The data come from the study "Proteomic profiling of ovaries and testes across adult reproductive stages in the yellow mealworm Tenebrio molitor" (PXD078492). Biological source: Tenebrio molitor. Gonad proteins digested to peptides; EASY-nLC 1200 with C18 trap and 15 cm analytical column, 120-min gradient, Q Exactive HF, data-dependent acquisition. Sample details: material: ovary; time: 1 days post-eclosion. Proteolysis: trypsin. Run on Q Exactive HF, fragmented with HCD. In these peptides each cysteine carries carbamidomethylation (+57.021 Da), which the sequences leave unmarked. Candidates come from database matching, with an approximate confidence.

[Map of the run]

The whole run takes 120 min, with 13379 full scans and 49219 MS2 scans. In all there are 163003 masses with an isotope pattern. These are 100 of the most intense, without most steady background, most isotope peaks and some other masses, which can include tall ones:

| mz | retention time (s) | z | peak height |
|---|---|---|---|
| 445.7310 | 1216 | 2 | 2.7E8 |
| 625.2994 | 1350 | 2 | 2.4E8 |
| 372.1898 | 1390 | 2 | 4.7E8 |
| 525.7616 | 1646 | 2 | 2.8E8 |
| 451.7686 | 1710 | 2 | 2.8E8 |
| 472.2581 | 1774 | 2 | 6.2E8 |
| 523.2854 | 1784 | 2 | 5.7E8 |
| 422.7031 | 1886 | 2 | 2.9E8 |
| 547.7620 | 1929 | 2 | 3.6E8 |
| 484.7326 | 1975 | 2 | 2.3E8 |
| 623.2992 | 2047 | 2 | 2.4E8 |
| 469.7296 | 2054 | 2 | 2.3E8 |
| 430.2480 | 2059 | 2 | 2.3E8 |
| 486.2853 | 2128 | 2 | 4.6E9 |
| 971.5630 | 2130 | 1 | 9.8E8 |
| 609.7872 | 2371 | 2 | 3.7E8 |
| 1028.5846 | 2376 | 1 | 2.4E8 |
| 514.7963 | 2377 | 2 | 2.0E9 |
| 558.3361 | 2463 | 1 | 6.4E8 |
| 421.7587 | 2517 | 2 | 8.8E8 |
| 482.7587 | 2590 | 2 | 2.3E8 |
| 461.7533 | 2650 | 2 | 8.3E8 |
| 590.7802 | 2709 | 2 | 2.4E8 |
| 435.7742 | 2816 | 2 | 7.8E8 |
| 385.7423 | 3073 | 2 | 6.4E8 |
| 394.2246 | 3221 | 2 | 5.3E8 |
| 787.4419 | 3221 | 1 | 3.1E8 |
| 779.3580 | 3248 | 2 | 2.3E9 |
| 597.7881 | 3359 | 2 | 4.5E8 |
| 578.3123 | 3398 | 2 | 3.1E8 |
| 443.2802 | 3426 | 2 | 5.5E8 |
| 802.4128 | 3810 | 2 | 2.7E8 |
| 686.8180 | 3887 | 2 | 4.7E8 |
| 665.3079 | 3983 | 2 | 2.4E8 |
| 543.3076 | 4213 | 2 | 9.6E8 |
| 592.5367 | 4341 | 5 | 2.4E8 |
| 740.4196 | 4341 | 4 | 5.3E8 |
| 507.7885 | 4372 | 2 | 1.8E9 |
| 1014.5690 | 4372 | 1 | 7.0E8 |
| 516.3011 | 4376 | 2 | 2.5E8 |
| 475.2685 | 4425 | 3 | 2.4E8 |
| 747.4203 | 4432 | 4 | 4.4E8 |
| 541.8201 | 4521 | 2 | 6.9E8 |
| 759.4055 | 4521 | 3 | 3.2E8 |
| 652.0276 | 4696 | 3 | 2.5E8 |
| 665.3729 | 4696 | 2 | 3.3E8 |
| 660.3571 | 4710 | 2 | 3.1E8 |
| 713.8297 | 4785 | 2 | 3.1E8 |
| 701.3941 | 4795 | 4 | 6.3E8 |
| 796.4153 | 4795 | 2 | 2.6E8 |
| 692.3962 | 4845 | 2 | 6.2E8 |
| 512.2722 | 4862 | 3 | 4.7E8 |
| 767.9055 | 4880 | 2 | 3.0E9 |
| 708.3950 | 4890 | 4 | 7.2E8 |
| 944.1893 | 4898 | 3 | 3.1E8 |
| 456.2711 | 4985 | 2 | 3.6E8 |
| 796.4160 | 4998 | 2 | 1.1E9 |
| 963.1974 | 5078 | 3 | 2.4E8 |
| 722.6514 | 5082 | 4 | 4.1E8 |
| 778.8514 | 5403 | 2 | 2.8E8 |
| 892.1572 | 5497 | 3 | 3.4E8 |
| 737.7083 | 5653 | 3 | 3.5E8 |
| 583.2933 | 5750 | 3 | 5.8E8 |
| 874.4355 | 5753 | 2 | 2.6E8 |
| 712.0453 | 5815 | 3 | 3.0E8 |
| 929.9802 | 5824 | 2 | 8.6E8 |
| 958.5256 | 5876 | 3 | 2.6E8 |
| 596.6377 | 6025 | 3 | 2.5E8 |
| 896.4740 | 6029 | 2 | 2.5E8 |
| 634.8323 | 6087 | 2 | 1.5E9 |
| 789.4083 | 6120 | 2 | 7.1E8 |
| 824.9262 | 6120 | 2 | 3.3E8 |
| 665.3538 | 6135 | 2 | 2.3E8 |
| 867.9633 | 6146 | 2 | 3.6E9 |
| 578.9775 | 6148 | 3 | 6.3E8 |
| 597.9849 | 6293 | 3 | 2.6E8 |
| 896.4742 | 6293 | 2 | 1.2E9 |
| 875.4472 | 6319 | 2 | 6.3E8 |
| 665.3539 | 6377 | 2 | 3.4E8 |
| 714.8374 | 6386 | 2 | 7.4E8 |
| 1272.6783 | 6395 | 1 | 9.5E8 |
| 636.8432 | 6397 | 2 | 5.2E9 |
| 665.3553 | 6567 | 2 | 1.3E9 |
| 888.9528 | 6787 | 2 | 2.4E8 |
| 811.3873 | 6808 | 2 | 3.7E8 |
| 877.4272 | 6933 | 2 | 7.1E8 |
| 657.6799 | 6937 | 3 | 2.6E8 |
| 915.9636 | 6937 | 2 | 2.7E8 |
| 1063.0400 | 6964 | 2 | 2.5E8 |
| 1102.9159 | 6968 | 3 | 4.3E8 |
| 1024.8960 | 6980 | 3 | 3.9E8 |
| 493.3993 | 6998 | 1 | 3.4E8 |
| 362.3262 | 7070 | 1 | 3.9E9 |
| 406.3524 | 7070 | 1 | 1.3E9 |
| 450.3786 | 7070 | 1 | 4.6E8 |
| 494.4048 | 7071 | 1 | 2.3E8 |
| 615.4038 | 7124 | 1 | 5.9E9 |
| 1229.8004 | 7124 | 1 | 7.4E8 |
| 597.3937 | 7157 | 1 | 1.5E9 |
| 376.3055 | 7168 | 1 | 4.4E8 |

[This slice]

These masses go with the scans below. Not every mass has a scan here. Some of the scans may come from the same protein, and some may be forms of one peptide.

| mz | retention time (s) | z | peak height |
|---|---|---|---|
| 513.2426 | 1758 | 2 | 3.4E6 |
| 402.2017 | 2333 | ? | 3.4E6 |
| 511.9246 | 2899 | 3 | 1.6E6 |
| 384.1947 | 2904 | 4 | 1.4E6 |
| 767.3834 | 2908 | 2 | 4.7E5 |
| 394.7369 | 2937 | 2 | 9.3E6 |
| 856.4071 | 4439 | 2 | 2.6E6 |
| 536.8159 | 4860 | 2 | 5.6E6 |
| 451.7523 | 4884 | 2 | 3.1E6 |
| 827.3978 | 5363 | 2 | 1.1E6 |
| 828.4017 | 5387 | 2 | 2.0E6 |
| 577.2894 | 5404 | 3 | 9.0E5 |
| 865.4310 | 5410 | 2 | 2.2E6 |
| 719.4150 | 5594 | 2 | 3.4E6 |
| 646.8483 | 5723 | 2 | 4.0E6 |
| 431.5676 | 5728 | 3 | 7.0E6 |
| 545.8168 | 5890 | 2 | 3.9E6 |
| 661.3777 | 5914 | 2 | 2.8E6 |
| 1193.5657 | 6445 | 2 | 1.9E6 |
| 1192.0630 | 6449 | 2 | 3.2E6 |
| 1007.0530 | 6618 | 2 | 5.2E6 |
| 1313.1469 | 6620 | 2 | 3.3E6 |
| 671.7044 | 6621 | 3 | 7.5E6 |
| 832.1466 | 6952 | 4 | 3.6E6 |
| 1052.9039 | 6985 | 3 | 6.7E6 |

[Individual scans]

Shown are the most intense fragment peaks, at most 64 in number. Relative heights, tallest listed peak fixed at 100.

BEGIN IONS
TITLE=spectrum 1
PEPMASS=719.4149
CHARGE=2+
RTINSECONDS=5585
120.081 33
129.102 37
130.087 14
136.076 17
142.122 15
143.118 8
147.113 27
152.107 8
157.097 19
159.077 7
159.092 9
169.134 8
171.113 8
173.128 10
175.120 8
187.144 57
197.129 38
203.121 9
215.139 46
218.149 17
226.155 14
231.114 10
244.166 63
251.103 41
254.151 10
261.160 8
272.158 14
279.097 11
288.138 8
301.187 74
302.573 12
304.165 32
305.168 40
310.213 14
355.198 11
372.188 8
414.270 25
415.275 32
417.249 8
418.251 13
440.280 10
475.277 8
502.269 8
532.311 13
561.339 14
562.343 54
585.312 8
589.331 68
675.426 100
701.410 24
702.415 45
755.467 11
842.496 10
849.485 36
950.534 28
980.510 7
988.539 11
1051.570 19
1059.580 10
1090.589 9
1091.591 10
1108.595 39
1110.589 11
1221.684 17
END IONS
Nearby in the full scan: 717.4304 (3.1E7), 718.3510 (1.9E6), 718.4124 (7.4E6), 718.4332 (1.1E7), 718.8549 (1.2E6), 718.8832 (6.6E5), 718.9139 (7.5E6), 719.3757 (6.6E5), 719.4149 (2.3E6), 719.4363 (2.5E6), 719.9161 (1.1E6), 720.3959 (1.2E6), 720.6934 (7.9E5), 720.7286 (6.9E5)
Candidates, best first:
- LTLGTTFIGSQVAK via the M+2 peak | secure, 99%
From: Prostaglandin reductase 1 (GEV33_003442, A0A8J6LFB8)
Ions assigned:
120.081,immonium F
129.102,y1-H2O
130.087,y1-NH3
147.113,y1
187.144,a2
197.129,b2-H2O
215.139,b2
218.149,y2
254.151,int TLG-H2O
272.158,int TLG
310.213,b3-H2O
372.188,int GSQV
532.311,y5
589.331,y6
702.415,y7
849.485,y8
950.534,y9
1051.570,y10
1090.589,y11-H2O
1091.591,y11-H2O+i
1108.595,y11
1221.684,y12

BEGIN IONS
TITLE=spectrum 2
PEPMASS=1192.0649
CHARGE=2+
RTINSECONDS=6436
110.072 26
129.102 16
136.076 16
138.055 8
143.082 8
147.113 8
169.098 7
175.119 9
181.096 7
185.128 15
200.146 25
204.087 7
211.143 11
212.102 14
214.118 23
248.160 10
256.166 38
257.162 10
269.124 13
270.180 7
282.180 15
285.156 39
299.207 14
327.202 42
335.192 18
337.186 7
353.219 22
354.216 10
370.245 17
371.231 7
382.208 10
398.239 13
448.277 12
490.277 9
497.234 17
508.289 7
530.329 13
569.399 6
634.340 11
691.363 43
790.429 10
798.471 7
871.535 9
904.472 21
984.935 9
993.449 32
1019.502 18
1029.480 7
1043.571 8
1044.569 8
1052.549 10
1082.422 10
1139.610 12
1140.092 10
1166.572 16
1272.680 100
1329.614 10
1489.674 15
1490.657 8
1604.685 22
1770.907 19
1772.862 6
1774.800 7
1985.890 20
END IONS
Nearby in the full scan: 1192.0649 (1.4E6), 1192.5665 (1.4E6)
Candidates, best first:
- LAAAAPNGIDCYFDNVGGELSTK | secure, 99%
From: Prostaglandin reductase 1 (GEV33_003442, A0A8J6LFB8)
Ions assigned:
129.102,y1-H2O
136.076,immonium Y
143.082,int AA
147.113,y1
169.098,int AP
185.128,b2
212.102,int PN
214.118,int NV
248.160,y2
256.166,b3
269.124,int PNG
285.156,int NGI
299.207,a4
327.202,b4
335.192,y3
370.245,a5
382.208,int PNGI
398.239,b5
448.277,y4
497.234,int PNGID
634.340,y6
691.363,y7
790.429,y8
904.472,y9
984.935,y18-NH3^2
993.449,y18^2
1019.502,y10
1166.572,y11
1489.674,y13
1604.685,y14
1774.800,y16
1985.890,y18

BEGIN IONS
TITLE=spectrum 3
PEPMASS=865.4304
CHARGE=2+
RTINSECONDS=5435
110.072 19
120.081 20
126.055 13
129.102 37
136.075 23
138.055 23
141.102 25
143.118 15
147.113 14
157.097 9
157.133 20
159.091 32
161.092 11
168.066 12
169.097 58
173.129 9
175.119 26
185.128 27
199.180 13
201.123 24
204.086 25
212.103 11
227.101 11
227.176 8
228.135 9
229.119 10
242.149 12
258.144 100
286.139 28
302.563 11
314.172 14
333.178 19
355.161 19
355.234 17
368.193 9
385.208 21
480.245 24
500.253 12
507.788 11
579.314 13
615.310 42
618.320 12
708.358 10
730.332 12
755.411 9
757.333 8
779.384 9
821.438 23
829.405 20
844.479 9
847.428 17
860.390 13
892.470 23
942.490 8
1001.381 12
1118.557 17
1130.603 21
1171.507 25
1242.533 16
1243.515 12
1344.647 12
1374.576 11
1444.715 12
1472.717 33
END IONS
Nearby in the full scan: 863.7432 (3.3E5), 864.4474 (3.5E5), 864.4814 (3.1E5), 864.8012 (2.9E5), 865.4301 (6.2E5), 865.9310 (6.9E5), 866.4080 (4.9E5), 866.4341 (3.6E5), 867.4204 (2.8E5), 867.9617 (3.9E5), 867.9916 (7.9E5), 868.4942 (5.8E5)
Candidates, best first:
- ALEWIAAHPEPEQPAA | secure, 99%
From: Uncharacterized protein (GEV33_010160, A0A8J6LGS9)
Ions assigned:
110.072,immonium H
157.133,a2
159.091,immonium W
161.092,y2
185.128,b2
258.144,y3
314.172,b3
355.161,int PEQ
368.193,y4-H2O
500.253,b4
755.411,b7
892.470,b8
1118.557,b10
1344.647,b12
1444.715,a13
1472.717,b13

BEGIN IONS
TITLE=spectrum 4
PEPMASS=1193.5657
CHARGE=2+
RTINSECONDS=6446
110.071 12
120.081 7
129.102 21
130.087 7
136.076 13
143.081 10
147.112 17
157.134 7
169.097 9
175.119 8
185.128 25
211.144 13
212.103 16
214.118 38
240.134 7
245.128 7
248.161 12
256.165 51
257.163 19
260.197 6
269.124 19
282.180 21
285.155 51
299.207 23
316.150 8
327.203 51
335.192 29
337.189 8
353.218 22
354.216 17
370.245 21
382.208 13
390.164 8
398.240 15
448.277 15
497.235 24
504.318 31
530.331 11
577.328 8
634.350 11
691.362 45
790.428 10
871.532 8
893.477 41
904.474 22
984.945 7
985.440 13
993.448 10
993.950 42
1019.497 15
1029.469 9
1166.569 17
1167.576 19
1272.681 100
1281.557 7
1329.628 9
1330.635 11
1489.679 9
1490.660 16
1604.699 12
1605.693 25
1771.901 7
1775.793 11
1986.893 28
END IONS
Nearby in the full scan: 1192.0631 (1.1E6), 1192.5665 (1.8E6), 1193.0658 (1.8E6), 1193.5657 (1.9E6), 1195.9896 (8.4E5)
Candidates, best first:
- LAAAAPN[Deamidated]GIDCYFDNVGGELSTK via the M+2 peak | probable, 90%
From: Prostaglandin reductase 1 (GEV33_003442, A0A8J6LFB8)
Ions assigned:
120.081,immonium F
129.102,y1-H2O
130.087,y1-NH3
136.076,immonium Y
143.081,int AA
147.112,y1
157.134,a2
169.097,int AP
185.128,b2
214.118,int NV
240.134,int AAP
248.161,y2
256.165,b3
285.155,int AAAA
299.207,a4
327.203,b4
335.192,y3
370.245,a5
398.240,b5
448.277,y4
577.328,y5
634.350,y6
691.362,y7
790.428,y8
904.474,y9
984.945,y18-H2O^2
985.440,y18-NH3^2
993.950,y18^2
1019.497,y10
1029.469,y19^2
1166.569,y11
1167.576,y11+i
1329.628,y12
1330.635,y12+i
1489.679,y13
1604.699,y14
1605.693,y14+i
1986.893,y18

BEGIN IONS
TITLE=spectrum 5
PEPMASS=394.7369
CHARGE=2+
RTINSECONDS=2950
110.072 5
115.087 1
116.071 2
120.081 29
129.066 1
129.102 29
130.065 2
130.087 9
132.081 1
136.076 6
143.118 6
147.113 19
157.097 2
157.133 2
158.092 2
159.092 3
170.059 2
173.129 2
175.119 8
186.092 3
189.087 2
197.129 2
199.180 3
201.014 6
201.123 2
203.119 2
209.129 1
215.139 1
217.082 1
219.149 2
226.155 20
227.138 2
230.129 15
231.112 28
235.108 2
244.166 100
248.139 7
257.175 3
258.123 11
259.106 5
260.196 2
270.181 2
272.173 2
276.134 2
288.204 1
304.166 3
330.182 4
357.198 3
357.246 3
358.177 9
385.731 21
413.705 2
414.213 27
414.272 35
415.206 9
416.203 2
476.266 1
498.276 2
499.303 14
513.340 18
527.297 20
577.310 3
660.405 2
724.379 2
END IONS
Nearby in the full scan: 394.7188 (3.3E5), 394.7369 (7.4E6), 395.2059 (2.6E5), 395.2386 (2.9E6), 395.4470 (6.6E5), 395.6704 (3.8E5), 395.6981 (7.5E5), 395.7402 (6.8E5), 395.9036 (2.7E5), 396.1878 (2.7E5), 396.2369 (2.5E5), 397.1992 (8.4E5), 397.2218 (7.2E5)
Candidates, best first:
- QFVGLPK | secure, 98%
From: Prostaglandin reductase 1 (GEV33_003442, A0A8J6LFB8)
Ions assigned:
120.081,immonium F
129.102,y1-H2O
130.087,y1-NH3
147.113,y1
157.097,int VG
226.155,y2-H2O
227.138,y2-NH3
244.166,y2
248.139,a2
257.175,y5^2
258.123,b2-H2O
259.106,b2-NH3
270.181,int VGL
276.134,b2
304.166,int FVG
357.246,y3
358.177,b3-NH3
385.731,precursor-H2O^2
414.213,b4-H2O
414.272,y4
513.340,y5
527.297,b5-H2O
660.405,y6

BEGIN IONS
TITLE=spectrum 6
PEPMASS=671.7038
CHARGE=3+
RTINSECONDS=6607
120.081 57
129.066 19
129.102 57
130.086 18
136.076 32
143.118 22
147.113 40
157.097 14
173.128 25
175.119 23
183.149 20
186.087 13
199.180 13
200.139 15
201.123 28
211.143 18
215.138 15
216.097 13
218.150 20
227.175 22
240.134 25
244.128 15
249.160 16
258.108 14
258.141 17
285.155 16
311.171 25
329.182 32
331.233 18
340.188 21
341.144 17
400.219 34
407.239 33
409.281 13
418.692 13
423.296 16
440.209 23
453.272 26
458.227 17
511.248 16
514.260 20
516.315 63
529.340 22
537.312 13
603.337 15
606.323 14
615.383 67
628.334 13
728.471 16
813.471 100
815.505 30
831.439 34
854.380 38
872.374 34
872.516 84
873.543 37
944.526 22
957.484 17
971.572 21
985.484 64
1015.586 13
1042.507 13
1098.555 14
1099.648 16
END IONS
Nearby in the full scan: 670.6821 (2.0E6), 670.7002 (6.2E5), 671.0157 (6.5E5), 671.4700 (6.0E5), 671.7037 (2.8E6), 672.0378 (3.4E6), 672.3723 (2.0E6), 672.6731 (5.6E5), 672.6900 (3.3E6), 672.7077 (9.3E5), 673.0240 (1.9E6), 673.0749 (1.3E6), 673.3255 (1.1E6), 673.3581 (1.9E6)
Candidates, best first:
- AGETVAVSGAAGAVGSLVGQIAK | secure, 99%
From: a variant or close relative of Prostaglandin reductase 1 (GEV33_003442, A0A8J6LFB8)
Ions assigned:
129.066,b2
129.102,y1-H2O
130.086,y1-NH3
147.113,y1
200.139,y2-H2O
201.123,y2-NH3
216.097,int SGA
218.150,y2
244.128,int VSG
258.108,b3
285.155,int VGQ
331.233,y3
341.144,b4-H2O
440.209,b5-H2O
458.227,b5
511.248,b6-H2O
516.315,y5
615.383,y6
628.334,b7
728.471,y7
815.505,y8
872.516,y9
971.572,y10
1042.507,b13
1099.648,y12

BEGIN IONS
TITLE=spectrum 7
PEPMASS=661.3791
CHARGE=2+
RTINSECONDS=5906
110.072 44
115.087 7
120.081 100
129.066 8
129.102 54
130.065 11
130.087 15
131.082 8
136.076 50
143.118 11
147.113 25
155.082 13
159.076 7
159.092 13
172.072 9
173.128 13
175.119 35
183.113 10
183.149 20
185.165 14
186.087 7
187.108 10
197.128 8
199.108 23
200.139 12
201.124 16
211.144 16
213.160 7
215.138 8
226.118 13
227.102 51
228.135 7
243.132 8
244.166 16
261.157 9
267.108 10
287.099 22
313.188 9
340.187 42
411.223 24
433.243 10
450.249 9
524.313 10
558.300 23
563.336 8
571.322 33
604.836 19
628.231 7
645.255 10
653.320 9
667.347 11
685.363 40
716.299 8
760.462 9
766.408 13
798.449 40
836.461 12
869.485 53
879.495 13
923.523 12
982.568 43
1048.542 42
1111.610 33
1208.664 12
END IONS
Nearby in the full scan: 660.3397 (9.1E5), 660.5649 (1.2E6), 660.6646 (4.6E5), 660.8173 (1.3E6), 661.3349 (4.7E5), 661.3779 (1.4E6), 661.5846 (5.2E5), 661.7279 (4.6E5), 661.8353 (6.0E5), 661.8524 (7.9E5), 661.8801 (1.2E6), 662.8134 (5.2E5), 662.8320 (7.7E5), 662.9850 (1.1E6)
Candidates, best first:
- IPELAINPLGER | secure, 99%
From: EF-hand domain-containing protein (GEV33_008896, A0A8J6LBX9)
Ions assigned:
175.119,y1
183.149,a2
211.144,b2
340.187,b3
411.223,int PELA
524.313,b5
571.322,y5
604.836,y11^2
667.347,y6-H2O
685.363,y6
798.449,y7
869.485,y8
982.568,y9
1111.610,y10
1208.664,y11

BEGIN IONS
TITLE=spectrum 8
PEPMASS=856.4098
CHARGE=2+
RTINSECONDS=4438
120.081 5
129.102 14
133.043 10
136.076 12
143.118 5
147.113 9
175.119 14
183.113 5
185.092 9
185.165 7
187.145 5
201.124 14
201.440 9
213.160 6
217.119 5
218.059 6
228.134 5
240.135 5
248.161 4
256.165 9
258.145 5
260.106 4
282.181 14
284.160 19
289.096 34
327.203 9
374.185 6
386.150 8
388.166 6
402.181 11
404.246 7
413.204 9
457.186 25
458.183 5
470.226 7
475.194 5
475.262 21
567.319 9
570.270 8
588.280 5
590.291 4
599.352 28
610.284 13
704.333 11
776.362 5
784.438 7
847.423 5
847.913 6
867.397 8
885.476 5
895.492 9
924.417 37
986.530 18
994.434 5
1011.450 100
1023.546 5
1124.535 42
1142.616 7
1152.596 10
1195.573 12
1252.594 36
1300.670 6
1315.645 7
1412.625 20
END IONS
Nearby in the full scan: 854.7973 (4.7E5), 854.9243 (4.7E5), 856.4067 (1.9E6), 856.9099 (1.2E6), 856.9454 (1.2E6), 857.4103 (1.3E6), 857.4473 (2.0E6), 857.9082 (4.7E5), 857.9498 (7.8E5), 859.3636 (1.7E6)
Candidates, best first:
- ISVCGAISGYNDASAAR | secure, 99%
From: Prostaglandin reductase 1 (GEV33_003442, A0A8J6LFB8)
Ions assigned:
133.043,immonium C(cam)
136.076,immonium Y
175.119,y1
183.113,b2-H2O
201.124,b2
218.059,int CG
240.135,int ISG-H2O
258.145,int ISG
260.106,int VC
282.181,b3-H2O
289.096,int CGA
388.166,int VCGA
402.181,int CGAI
475.262,y5
570.270,b6-H2O
588.280,b6
590.291,y6
704.333,y7
867.397,y8
924.417,y9
1011.450,y10
1124.535,y11
1195.573,y12
1252.594,y13
1412.625,y14

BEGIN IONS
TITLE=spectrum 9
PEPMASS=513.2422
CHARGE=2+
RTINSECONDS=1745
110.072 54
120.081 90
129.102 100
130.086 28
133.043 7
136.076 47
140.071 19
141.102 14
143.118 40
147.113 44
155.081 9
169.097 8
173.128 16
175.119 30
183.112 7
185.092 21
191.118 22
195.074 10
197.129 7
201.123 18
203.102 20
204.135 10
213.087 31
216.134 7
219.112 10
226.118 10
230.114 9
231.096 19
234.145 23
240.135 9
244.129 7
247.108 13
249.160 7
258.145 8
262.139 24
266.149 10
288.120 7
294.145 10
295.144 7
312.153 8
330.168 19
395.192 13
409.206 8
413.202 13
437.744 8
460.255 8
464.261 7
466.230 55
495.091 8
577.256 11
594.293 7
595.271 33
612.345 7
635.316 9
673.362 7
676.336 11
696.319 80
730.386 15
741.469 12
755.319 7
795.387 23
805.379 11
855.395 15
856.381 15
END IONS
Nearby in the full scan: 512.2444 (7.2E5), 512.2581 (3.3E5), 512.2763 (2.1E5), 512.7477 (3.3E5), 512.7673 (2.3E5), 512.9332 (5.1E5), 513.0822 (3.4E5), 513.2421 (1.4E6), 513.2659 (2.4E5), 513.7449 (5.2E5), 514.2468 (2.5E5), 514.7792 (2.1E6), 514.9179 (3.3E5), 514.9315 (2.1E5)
Candidates, best first:
- ETVTEGFDK | secure, 99%
From: Prostaglandin reductase 1 (GEV33_003442, A0A8J6LFB8)
Ions assigned:
120.081,immonium F
129.102,y1-H2O
130.086,y1-NH3
147.113,y1
173.128,int TV-CO
183.112,int TV-H2O
201.123,int TV
203.102,a2
213.087,b2-H2O
231.096,b2
244.129,y2-H2O
262.139,y2
288.120,int TEG
312.153,b3-H2O
330.168,b3
409.206,y3
413.202,b4-H2O
466.230,y4
577.256,y5-H2O
595.271,y5
696.319,y6
795.387,y7

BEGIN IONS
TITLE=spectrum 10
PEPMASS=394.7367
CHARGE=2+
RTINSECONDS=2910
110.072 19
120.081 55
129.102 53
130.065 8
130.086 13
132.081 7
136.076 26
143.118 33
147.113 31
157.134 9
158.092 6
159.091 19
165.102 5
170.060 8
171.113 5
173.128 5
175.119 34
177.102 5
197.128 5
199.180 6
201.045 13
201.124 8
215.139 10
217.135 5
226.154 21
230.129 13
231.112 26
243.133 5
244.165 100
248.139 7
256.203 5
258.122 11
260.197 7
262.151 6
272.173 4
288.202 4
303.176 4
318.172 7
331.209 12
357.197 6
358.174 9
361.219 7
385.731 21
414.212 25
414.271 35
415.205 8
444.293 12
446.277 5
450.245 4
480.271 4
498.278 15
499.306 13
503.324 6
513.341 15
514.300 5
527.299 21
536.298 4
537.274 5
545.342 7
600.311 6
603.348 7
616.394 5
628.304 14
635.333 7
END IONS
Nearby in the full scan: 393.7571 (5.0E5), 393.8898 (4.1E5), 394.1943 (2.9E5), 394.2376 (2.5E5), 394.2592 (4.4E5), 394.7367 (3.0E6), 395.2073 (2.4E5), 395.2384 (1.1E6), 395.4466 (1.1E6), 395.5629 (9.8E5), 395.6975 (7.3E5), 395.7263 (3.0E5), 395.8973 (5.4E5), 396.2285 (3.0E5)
Same precursor as scan 5. Recurring here: that scan's y1, y2, y4 and y5.
Candidates, best first:
- QFVGLPK | probable, 85%
From: Prostaglandin reductase 1 (GEV33_003442, A0A8J6LFB8)
Ions assigned:
120.081,immonium F
129.102,y1-H2O
130.086,y1-NH3
143.118,int GL-CO
147.113,y1
171.113,int GL
226.154,y2-H2O
244.165,y2
248.139,a2
258.122,b2-H2O
357.197,b3-H2O
358.174,b3-NH3
385.731,precursor-H2O^2
414.212,b4-H2O
414.271,y4
415.205,b4-NH3
513.341,y5
527.299,b5-H2O

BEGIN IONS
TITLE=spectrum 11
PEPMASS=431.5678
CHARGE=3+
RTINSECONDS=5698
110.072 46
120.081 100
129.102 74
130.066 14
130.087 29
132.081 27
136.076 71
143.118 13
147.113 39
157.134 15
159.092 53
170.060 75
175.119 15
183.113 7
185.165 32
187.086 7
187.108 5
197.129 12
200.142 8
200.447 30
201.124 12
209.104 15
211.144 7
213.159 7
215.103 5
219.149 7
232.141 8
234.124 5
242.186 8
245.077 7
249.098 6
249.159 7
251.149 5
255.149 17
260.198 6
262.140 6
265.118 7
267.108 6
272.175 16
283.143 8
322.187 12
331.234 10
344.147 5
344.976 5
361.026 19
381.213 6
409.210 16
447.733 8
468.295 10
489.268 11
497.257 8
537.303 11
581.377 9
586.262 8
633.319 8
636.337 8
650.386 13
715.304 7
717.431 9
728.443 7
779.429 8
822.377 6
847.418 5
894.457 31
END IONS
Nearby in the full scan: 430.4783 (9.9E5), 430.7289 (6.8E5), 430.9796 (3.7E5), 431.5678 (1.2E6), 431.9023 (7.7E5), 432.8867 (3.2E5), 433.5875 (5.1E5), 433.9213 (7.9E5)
Candidates, best first:
- WLVDELKFDK | secure, 99%
From: Prostaglandin reductase 1 (GEV33_003442, A0A8J6LFB8)
Ions assigned:
120.081,immonium F
129.102,y1-H2O
130.087,y1-NH3
147.113,y1
159.092,immonium W
262.140,y2
272.175,a2
344.147,int VDE
381.213,y6-H2O^2
409.210,y3
447.733,y7^2
537.303,y4
650.386,y5
779.429,y6
894.457,y7

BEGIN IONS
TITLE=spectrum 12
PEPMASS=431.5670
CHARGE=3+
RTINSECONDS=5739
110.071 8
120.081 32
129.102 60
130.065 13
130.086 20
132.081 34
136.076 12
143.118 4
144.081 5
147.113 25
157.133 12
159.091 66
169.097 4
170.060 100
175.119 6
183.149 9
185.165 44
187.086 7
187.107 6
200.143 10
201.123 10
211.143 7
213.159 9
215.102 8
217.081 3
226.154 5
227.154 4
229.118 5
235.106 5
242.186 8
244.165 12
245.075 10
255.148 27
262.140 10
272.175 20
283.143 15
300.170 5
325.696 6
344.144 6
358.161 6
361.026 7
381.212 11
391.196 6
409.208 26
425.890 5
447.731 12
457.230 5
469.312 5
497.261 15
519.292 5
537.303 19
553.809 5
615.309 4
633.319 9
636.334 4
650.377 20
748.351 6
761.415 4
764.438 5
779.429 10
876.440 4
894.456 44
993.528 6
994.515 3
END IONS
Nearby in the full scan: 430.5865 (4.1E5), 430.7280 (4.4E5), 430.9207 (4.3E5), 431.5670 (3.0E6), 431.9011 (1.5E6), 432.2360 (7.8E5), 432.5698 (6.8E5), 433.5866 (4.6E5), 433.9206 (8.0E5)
Same precursor as scan 11. The peaks in common include scan 11's y1, y2, y3, y4, y6, y7 and y7^2.
Candidates, best first:
- WLVDELKFDK | secure, 99%
From: Prostaglandin reductase 1 (GEV33_003442, A0A8J6LFB8)
Ions assigned:
120.081,immonium F
129.102,y1-H2O
130.086,y1-NH3
147.113,y1
159.091,immonium W
185.165,int LV-CO
187.107,int VD-CO
213.159,int LV
215.102,int VD
217.081,int DE-CO
242.186,int LK
245.075,int DE
262.140,y2
272.175,a2
300.170,b2
325.696,y5^2
344.144,int VDE
358.161,int DEL
381.212,y6-H2O^2
391.196,y3-H2O
409.208,y3
425.890,precursor-NH3^3
447.731,y7^2
457.230,int LVDE
497.261,y8^2
519.292,y4-H2O
537.303,y4
553.809,y9^2
761.415,y6-H2O
779.429,y6
876.440,y7-H2O
894.456,y7
993.528,y8

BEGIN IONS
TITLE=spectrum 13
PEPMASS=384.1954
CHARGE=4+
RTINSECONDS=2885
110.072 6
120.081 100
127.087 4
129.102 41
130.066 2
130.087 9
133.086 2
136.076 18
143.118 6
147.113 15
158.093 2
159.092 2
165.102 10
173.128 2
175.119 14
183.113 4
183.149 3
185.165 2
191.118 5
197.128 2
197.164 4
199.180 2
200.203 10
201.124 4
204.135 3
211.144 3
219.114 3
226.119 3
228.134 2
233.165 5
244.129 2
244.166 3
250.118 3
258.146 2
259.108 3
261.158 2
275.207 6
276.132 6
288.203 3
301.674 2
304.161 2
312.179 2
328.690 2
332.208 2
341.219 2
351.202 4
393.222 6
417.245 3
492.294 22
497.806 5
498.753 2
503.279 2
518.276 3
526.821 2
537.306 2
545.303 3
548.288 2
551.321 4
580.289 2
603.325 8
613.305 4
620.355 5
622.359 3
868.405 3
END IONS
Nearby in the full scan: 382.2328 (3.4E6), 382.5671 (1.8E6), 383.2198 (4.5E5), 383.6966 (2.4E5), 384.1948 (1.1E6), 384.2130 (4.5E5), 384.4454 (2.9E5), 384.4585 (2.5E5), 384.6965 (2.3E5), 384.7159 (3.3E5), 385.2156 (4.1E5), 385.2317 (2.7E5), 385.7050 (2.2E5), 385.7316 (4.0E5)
Candidates, best first:
- FLNYKDTDFDKK | secure, 99%
From: Prostaglandin reductase 1 (GEV33_003442, A0A8J6LFB8)
Ions assigned:
120.081,immonium F
129.102,y1-H2O
130.087,y1-NH3
136.076,immonium Y
147.113,y1
233.165,a2
261.158,b2
275.207,y2
498.753,y8^2
537.306,y4
580.289,y9^2
868.405,y7

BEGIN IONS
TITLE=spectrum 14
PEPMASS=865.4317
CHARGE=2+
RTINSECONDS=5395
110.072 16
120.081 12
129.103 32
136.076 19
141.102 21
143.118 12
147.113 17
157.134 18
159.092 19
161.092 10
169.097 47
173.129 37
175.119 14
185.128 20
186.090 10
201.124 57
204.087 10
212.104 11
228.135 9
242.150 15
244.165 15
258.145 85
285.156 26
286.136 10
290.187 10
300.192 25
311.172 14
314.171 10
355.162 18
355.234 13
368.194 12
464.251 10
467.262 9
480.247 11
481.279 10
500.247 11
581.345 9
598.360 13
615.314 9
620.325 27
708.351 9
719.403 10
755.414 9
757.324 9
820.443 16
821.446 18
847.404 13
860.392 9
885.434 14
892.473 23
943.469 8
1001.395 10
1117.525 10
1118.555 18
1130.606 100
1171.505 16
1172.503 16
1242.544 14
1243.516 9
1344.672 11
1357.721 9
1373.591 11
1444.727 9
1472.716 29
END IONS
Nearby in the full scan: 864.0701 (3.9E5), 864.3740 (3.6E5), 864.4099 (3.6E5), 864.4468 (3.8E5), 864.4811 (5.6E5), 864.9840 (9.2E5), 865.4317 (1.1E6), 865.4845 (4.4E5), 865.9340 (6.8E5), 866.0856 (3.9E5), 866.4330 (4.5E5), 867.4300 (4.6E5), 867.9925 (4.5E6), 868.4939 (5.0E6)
Same precursor as scan 3. The peaks in common include scan 3's b4, b7, b8, b10, b12, b13, y2 and y3.
Candidates, best first:
- ALEWIAAHPEPEQPAA | secure, 99%
From: Uncharacterized protein (GEV33_010160, A0A8J6LGS9)
Ions assigned:
110.072,immonium H
157.134,a2
159.092,immonium W
161.092,y2
185.128,b2
258.145,y3
314.171,b3
355.162,int PEQ
368.194,y4-H2O
500.247,b4
755.414,b7
892.473,b8
1117.525,y11
1118.555,b10
1344.672,b12
1444.727,a13
1472.716,b13

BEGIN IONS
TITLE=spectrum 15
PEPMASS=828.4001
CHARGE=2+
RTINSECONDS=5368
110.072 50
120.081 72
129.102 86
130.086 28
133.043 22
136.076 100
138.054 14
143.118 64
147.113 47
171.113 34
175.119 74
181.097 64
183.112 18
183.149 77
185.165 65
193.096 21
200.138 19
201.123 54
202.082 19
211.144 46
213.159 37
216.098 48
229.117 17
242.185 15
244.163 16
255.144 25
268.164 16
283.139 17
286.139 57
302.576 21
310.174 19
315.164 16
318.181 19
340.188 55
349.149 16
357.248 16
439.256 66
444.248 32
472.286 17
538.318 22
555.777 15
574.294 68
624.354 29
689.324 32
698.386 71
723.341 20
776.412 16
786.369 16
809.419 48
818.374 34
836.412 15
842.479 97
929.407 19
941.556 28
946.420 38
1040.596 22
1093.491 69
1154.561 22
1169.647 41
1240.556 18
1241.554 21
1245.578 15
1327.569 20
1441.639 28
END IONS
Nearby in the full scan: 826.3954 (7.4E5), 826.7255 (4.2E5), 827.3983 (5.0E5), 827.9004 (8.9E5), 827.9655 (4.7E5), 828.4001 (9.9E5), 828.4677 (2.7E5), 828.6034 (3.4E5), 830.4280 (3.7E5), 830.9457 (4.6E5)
Candidates, best first:
- IVNSFFQEDGLNDR via the M+2 peak | secure, 99%
From: EF-hand domain-containing protein (GEV33_008896, A0A8J6LBX9)
Ions assigned:
120.081,immonium F
175.119,y1
185.165,a2
213.159,b2
286.139,int DGL
310.174,b3-NH3
349.149,int NSF
574.294,y5
689.324,y6
818.374,y7
929.407,y8-NH3
946.420,y8
1093.491,y9
1240.556,y10
1241.554,y10+i
1441.639,y12

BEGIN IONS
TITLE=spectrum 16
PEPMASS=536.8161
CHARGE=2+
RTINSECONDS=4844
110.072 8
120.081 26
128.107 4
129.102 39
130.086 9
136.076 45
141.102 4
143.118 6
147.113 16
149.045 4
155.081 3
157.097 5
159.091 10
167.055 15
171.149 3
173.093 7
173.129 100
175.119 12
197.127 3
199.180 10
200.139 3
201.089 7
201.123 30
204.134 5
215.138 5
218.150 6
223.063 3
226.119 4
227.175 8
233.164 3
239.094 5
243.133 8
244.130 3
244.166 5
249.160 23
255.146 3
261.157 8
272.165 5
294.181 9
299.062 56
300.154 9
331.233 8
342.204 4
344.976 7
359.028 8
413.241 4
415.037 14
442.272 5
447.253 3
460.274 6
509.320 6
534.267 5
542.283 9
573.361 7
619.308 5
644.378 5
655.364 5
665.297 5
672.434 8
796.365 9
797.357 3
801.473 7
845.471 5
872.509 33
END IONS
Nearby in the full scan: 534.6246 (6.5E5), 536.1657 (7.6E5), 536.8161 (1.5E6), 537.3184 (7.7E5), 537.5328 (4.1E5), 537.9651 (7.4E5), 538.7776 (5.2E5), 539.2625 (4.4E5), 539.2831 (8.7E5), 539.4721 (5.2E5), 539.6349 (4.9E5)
Candidates, best first:
- TVAEVLELAK | secure, 99%
From: MPN domain-containing protein (GEV33_011460, A0A8J6H3X0)
Ions assigned:
129.102,y1-H2O
130.086,y1-NH3
147.113,y1
173.129,a2
200.139,y2-H2O
201.123,b2
218.150,y2
244.166,a3
300.154,int VAE
331.233,y3
342.204,int EVL
413.241,int AEVL
460.274,y4
573.361,y5
672.434,y6
801.473,y7
872.509,y8

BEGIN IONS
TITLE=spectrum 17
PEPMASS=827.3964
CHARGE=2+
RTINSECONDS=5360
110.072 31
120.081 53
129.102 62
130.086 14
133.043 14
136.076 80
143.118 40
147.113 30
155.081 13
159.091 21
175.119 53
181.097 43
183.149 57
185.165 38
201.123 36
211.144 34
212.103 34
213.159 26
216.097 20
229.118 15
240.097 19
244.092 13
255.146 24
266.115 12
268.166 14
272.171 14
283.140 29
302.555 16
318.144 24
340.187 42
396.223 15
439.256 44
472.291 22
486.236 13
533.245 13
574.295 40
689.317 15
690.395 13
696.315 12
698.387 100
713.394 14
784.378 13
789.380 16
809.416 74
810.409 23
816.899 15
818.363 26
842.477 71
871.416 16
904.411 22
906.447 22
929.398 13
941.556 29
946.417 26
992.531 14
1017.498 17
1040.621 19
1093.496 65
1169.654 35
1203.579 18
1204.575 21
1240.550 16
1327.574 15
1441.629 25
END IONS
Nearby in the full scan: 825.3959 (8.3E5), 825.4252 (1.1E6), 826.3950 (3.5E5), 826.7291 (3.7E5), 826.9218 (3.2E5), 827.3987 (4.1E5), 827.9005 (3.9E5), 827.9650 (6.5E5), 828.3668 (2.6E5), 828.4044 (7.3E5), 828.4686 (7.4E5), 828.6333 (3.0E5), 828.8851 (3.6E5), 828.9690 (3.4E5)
Candidates, best first:
- IVNSFFQEDGLNDR | secure, 99%
From: EF-hand domain-containing protein (GEV33_008896, A0A8J6LBX9)
Ions assigned:
120.081,immonium F
175.119,y1
185.165,a2
213.159,b2
396.223,b4-H2O
574.295,y5
689.317,y6
818.363,y7
929.398,y8-NH3
946.417,y8
1093.496,y9
1240.550,y10
1327.574,y11
1441.629,y12

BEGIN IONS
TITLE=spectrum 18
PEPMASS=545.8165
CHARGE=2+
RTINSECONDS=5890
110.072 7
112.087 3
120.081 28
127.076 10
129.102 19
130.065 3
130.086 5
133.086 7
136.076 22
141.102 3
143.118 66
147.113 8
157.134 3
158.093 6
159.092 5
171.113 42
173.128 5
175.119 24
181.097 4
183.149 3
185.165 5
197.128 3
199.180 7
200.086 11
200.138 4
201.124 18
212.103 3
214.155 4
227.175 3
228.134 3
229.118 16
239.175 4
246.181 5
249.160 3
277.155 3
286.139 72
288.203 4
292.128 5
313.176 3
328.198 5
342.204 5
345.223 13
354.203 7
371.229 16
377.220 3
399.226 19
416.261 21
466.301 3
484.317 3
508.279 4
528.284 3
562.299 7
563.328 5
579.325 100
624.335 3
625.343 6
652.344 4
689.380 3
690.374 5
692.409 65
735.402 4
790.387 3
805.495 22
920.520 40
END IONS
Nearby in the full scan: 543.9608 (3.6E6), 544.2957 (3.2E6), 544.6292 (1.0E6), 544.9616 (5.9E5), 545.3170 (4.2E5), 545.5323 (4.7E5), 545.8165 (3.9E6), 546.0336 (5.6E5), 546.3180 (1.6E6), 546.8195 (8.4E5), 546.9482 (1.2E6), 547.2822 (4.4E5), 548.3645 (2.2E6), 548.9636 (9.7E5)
Candidates, best first:
- GLDLIYAGIR | secure, 99%
From: Uncharacterized protein (GEV33_010160, A0A8J6LGS9)
Ions assigned:
112.087,immonium R-NH3
136.076,immonium Y
143.118,a2
158.093,y1-NH3
171.113,b2
175.119,y1
199.180,int LI-CO
201.124,int LD-CO
227.175,int LI
229.118,int LD
249.160,int IY-CO
277.155,int IY
286.139,b3
288.203,y2
292.128,int YAG
328.198,y3-NH3
342.204,int LDL
345.223,y3
371.229,a4
399.226,b4
416.261,y4
562.299,y5-NH3
579.325,y5
692.409,y6
805.495,y7
920.520,y8

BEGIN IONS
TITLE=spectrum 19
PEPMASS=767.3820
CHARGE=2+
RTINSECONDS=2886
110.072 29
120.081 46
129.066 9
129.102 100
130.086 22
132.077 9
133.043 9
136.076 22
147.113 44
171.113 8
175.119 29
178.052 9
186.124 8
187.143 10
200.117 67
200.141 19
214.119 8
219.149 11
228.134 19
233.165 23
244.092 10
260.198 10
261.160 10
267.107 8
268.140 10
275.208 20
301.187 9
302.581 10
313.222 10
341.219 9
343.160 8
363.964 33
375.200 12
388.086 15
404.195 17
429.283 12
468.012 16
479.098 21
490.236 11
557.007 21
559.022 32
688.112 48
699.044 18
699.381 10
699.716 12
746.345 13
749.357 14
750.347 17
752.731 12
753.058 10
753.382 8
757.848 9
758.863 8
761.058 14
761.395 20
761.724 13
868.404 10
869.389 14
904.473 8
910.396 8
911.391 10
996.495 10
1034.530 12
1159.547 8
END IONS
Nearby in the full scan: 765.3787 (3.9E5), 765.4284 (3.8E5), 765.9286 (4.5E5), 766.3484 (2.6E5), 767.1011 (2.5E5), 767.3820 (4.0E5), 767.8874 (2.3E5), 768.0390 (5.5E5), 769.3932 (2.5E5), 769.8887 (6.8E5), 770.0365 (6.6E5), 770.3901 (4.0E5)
Same neutral mass as scan 13, at another charge and at about the same time. Recurring here: scan 13's b2, y1, y2 and y7.
Candidates, best first:
- FLNYKDTDFDKK | secure, 99%
From: Prostaglandin reductase 1 (GEV33_003442, A0A8J6LFB8)
Ions assigned:
120.081,immonium F
129.102,y1-H2O
130.086,y1-NH3
136.076,immonium Y
147.113,y1
233.165,a2
261.160,b2
275.208,y2
375.200,b3
490.236,b8-H2O^2
753.382,y6
758.863,precursor-NH3^2
868.404,y7
996.495,y8
1159.547,y9

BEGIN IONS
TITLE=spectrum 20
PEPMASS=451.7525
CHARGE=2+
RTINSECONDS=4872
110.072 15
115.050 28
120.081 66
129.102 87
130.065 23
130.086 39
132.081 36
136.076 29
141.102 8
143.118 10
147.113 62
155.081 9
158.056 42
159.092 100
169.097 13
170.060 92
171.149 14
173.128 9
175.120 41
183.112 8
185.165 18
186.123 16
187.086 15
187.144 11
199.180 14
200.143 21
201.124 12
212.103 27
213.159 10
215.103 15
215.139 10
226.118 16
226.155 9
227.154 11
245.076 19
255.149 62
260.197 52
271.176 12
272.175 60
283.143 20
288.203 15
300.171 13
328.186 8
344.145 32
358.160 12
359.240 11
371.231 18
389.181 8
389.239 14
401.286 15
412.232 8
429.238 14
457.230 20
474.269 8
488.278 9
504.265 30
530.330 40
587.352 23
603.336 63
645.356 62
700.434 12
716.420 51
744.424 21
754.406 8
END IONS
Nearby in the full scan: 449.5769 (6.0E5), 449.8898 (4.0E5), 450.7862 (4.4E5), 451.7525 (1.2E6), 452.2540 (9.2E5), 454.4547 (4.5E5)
Against scan 12, this peptide measures about 390.19 Da lighter. The peaks in common include that scan's b2 and y1. Moved by the same mass: that scan's y6 to 389.239 (y3 here), y7 to 504.265 (y4 here), y8 to 603.336 (y5 here).
Candidates, best first:
- WLVDELK | secure, 99%
From: Prostaglandin reductase 1 (GEV33_003442, A0A8J6LFB8)
Ions assigned:
129.102,y1-H2O
130.086,y1-NH3
147.113,y1
159.092,immonium W
260.197,y2
272.175,a2
300.171,b2
328.186,int LVD
344.145,int VDE
358.160,int DEL
371.231,y3-H2O
389.239,y3
457.230,int LVDE
504.265,y4
603.336,y5
716.420,y6

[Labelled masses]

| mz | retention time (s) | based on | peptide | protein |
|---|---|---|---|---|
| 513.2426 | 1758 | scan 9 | ETVTEGFDK | Prostaglandin reductase 1 (A0A8J6LFB8) |
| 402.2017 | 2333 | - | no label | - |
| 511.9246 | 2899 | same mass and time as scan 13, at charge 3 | FLNYKDTDFDKK | Prostaglandin reductase 1 (A0A8J6LFB8) |
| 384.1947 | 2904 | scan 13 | FLNYKDTDFDKK | Prostaglandin reductase 1 (A0A8J6LFB8) |
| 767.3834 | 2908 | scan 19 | FLNYKDTDFDKK | Prostaglandin reductase 1 (A0A8J6LFB8) |
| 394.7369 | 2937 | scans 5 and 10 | QFVGLPK | Prostaglandin reductase 1 (A0A8J6LFB8) |
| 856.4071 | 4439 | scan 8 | ISVCGAISGYNDASAAR | Prostaglandin reductase 1 (A0A8J6LFB8) |
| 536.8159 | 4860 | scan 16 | TVAEVLELAK | MPN domain-containing protein (A0A8J6H3X0) |
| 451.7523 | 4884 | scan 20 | WLVDELK | Prostaglandin reductase 1 (A0A8J6LFB8) |
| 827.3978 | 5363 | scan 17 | IVNSFFQEDGLNDR | EF-hand domain-containing protein (A0A8J6LBX9) |
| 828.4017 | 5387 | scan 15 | IVNSFFQEDGLNDR via the M+2 peak | EF-hand domain-containing protein (A0A8J6LBX9) |
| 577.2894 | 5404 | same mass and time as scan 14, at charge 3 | ALEWIAAHPEPEQPAA | Uncharacterized protein (A0A8J6LGS9) |
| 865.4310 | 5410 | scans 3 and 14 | ALEWIAAHPEPEQPAA | Uncharacterized protein (A0A8J6LGS9) |
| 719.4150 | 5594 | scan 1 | LTLGTTFIGSQVAK via the M+2 peak | Prostaglandin reductase 1 (A0A8J6LFB8) |
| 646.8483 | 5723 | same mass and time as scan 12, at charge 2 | WLVDELKFDK | Prostaglandin reductase 1 (A0A8J6LFB8) |
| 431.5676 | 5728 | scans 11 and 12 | WLVDELKFDK | Prostaglandin reductase 1 (A0A8J6LFB8) |
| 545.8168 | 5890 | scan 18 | GLDLIYAGIR | Uncharacterized protein (A0A8J6LGS9) |
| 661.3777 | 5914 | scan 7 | IPELAINPLGER | EF-hand domain-containing protein (A0A8J6LBX9) |
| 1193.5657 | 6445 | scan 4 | LAAAAPN[Deamidated]GIDCYFDNVGGELSTK via the M+2 peak | Prostaglandin reductase 1 (A0A8J6LFB8) |
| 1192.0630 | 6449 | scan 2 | LAAAAPNGIDCYFDNVGGELSTK | Prostaglandin reductase 1 (A0A8J6LFB8) |
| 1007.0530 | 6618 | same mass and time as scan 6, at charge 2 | AGETVAVSGAAGAVGSLVGQIAK | a variant or close relative of Prostaglandin reductase 1 (A0A8J6LFB8) |
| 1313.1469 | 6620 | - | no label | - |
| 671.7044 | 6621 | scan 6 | AGETVAVSGAAGAVGSLVGQIAK | a variant or close relative of Prostaglandin reductase 1 (A0A8J6LFB8) |
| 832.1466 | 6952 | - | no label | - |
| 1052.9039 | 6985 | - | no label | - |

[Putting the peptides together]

- Scans 1, 2, 4, 5, 6, 8, 9, 10, 11, 12, 13, 19 and 20: 9 peptides of Prostaglandin reductase 1 (GEV33_003442, A0A8J6LFB8) or of its close relatives.
- Scans 3, 14 and 18: 2 peptides of Uncharacterized protein (GEV33_010160, A0A8J6LGS9). These scans cover residues 445-454 and 568-583 of its 1166 residues.
- Scans 7, 15 and 17: 2 peptides of EF-hand domain-containing protein (GEV33_008896, A0A8J6LBX9). These scans cover residues 279-304 of its 415 residues.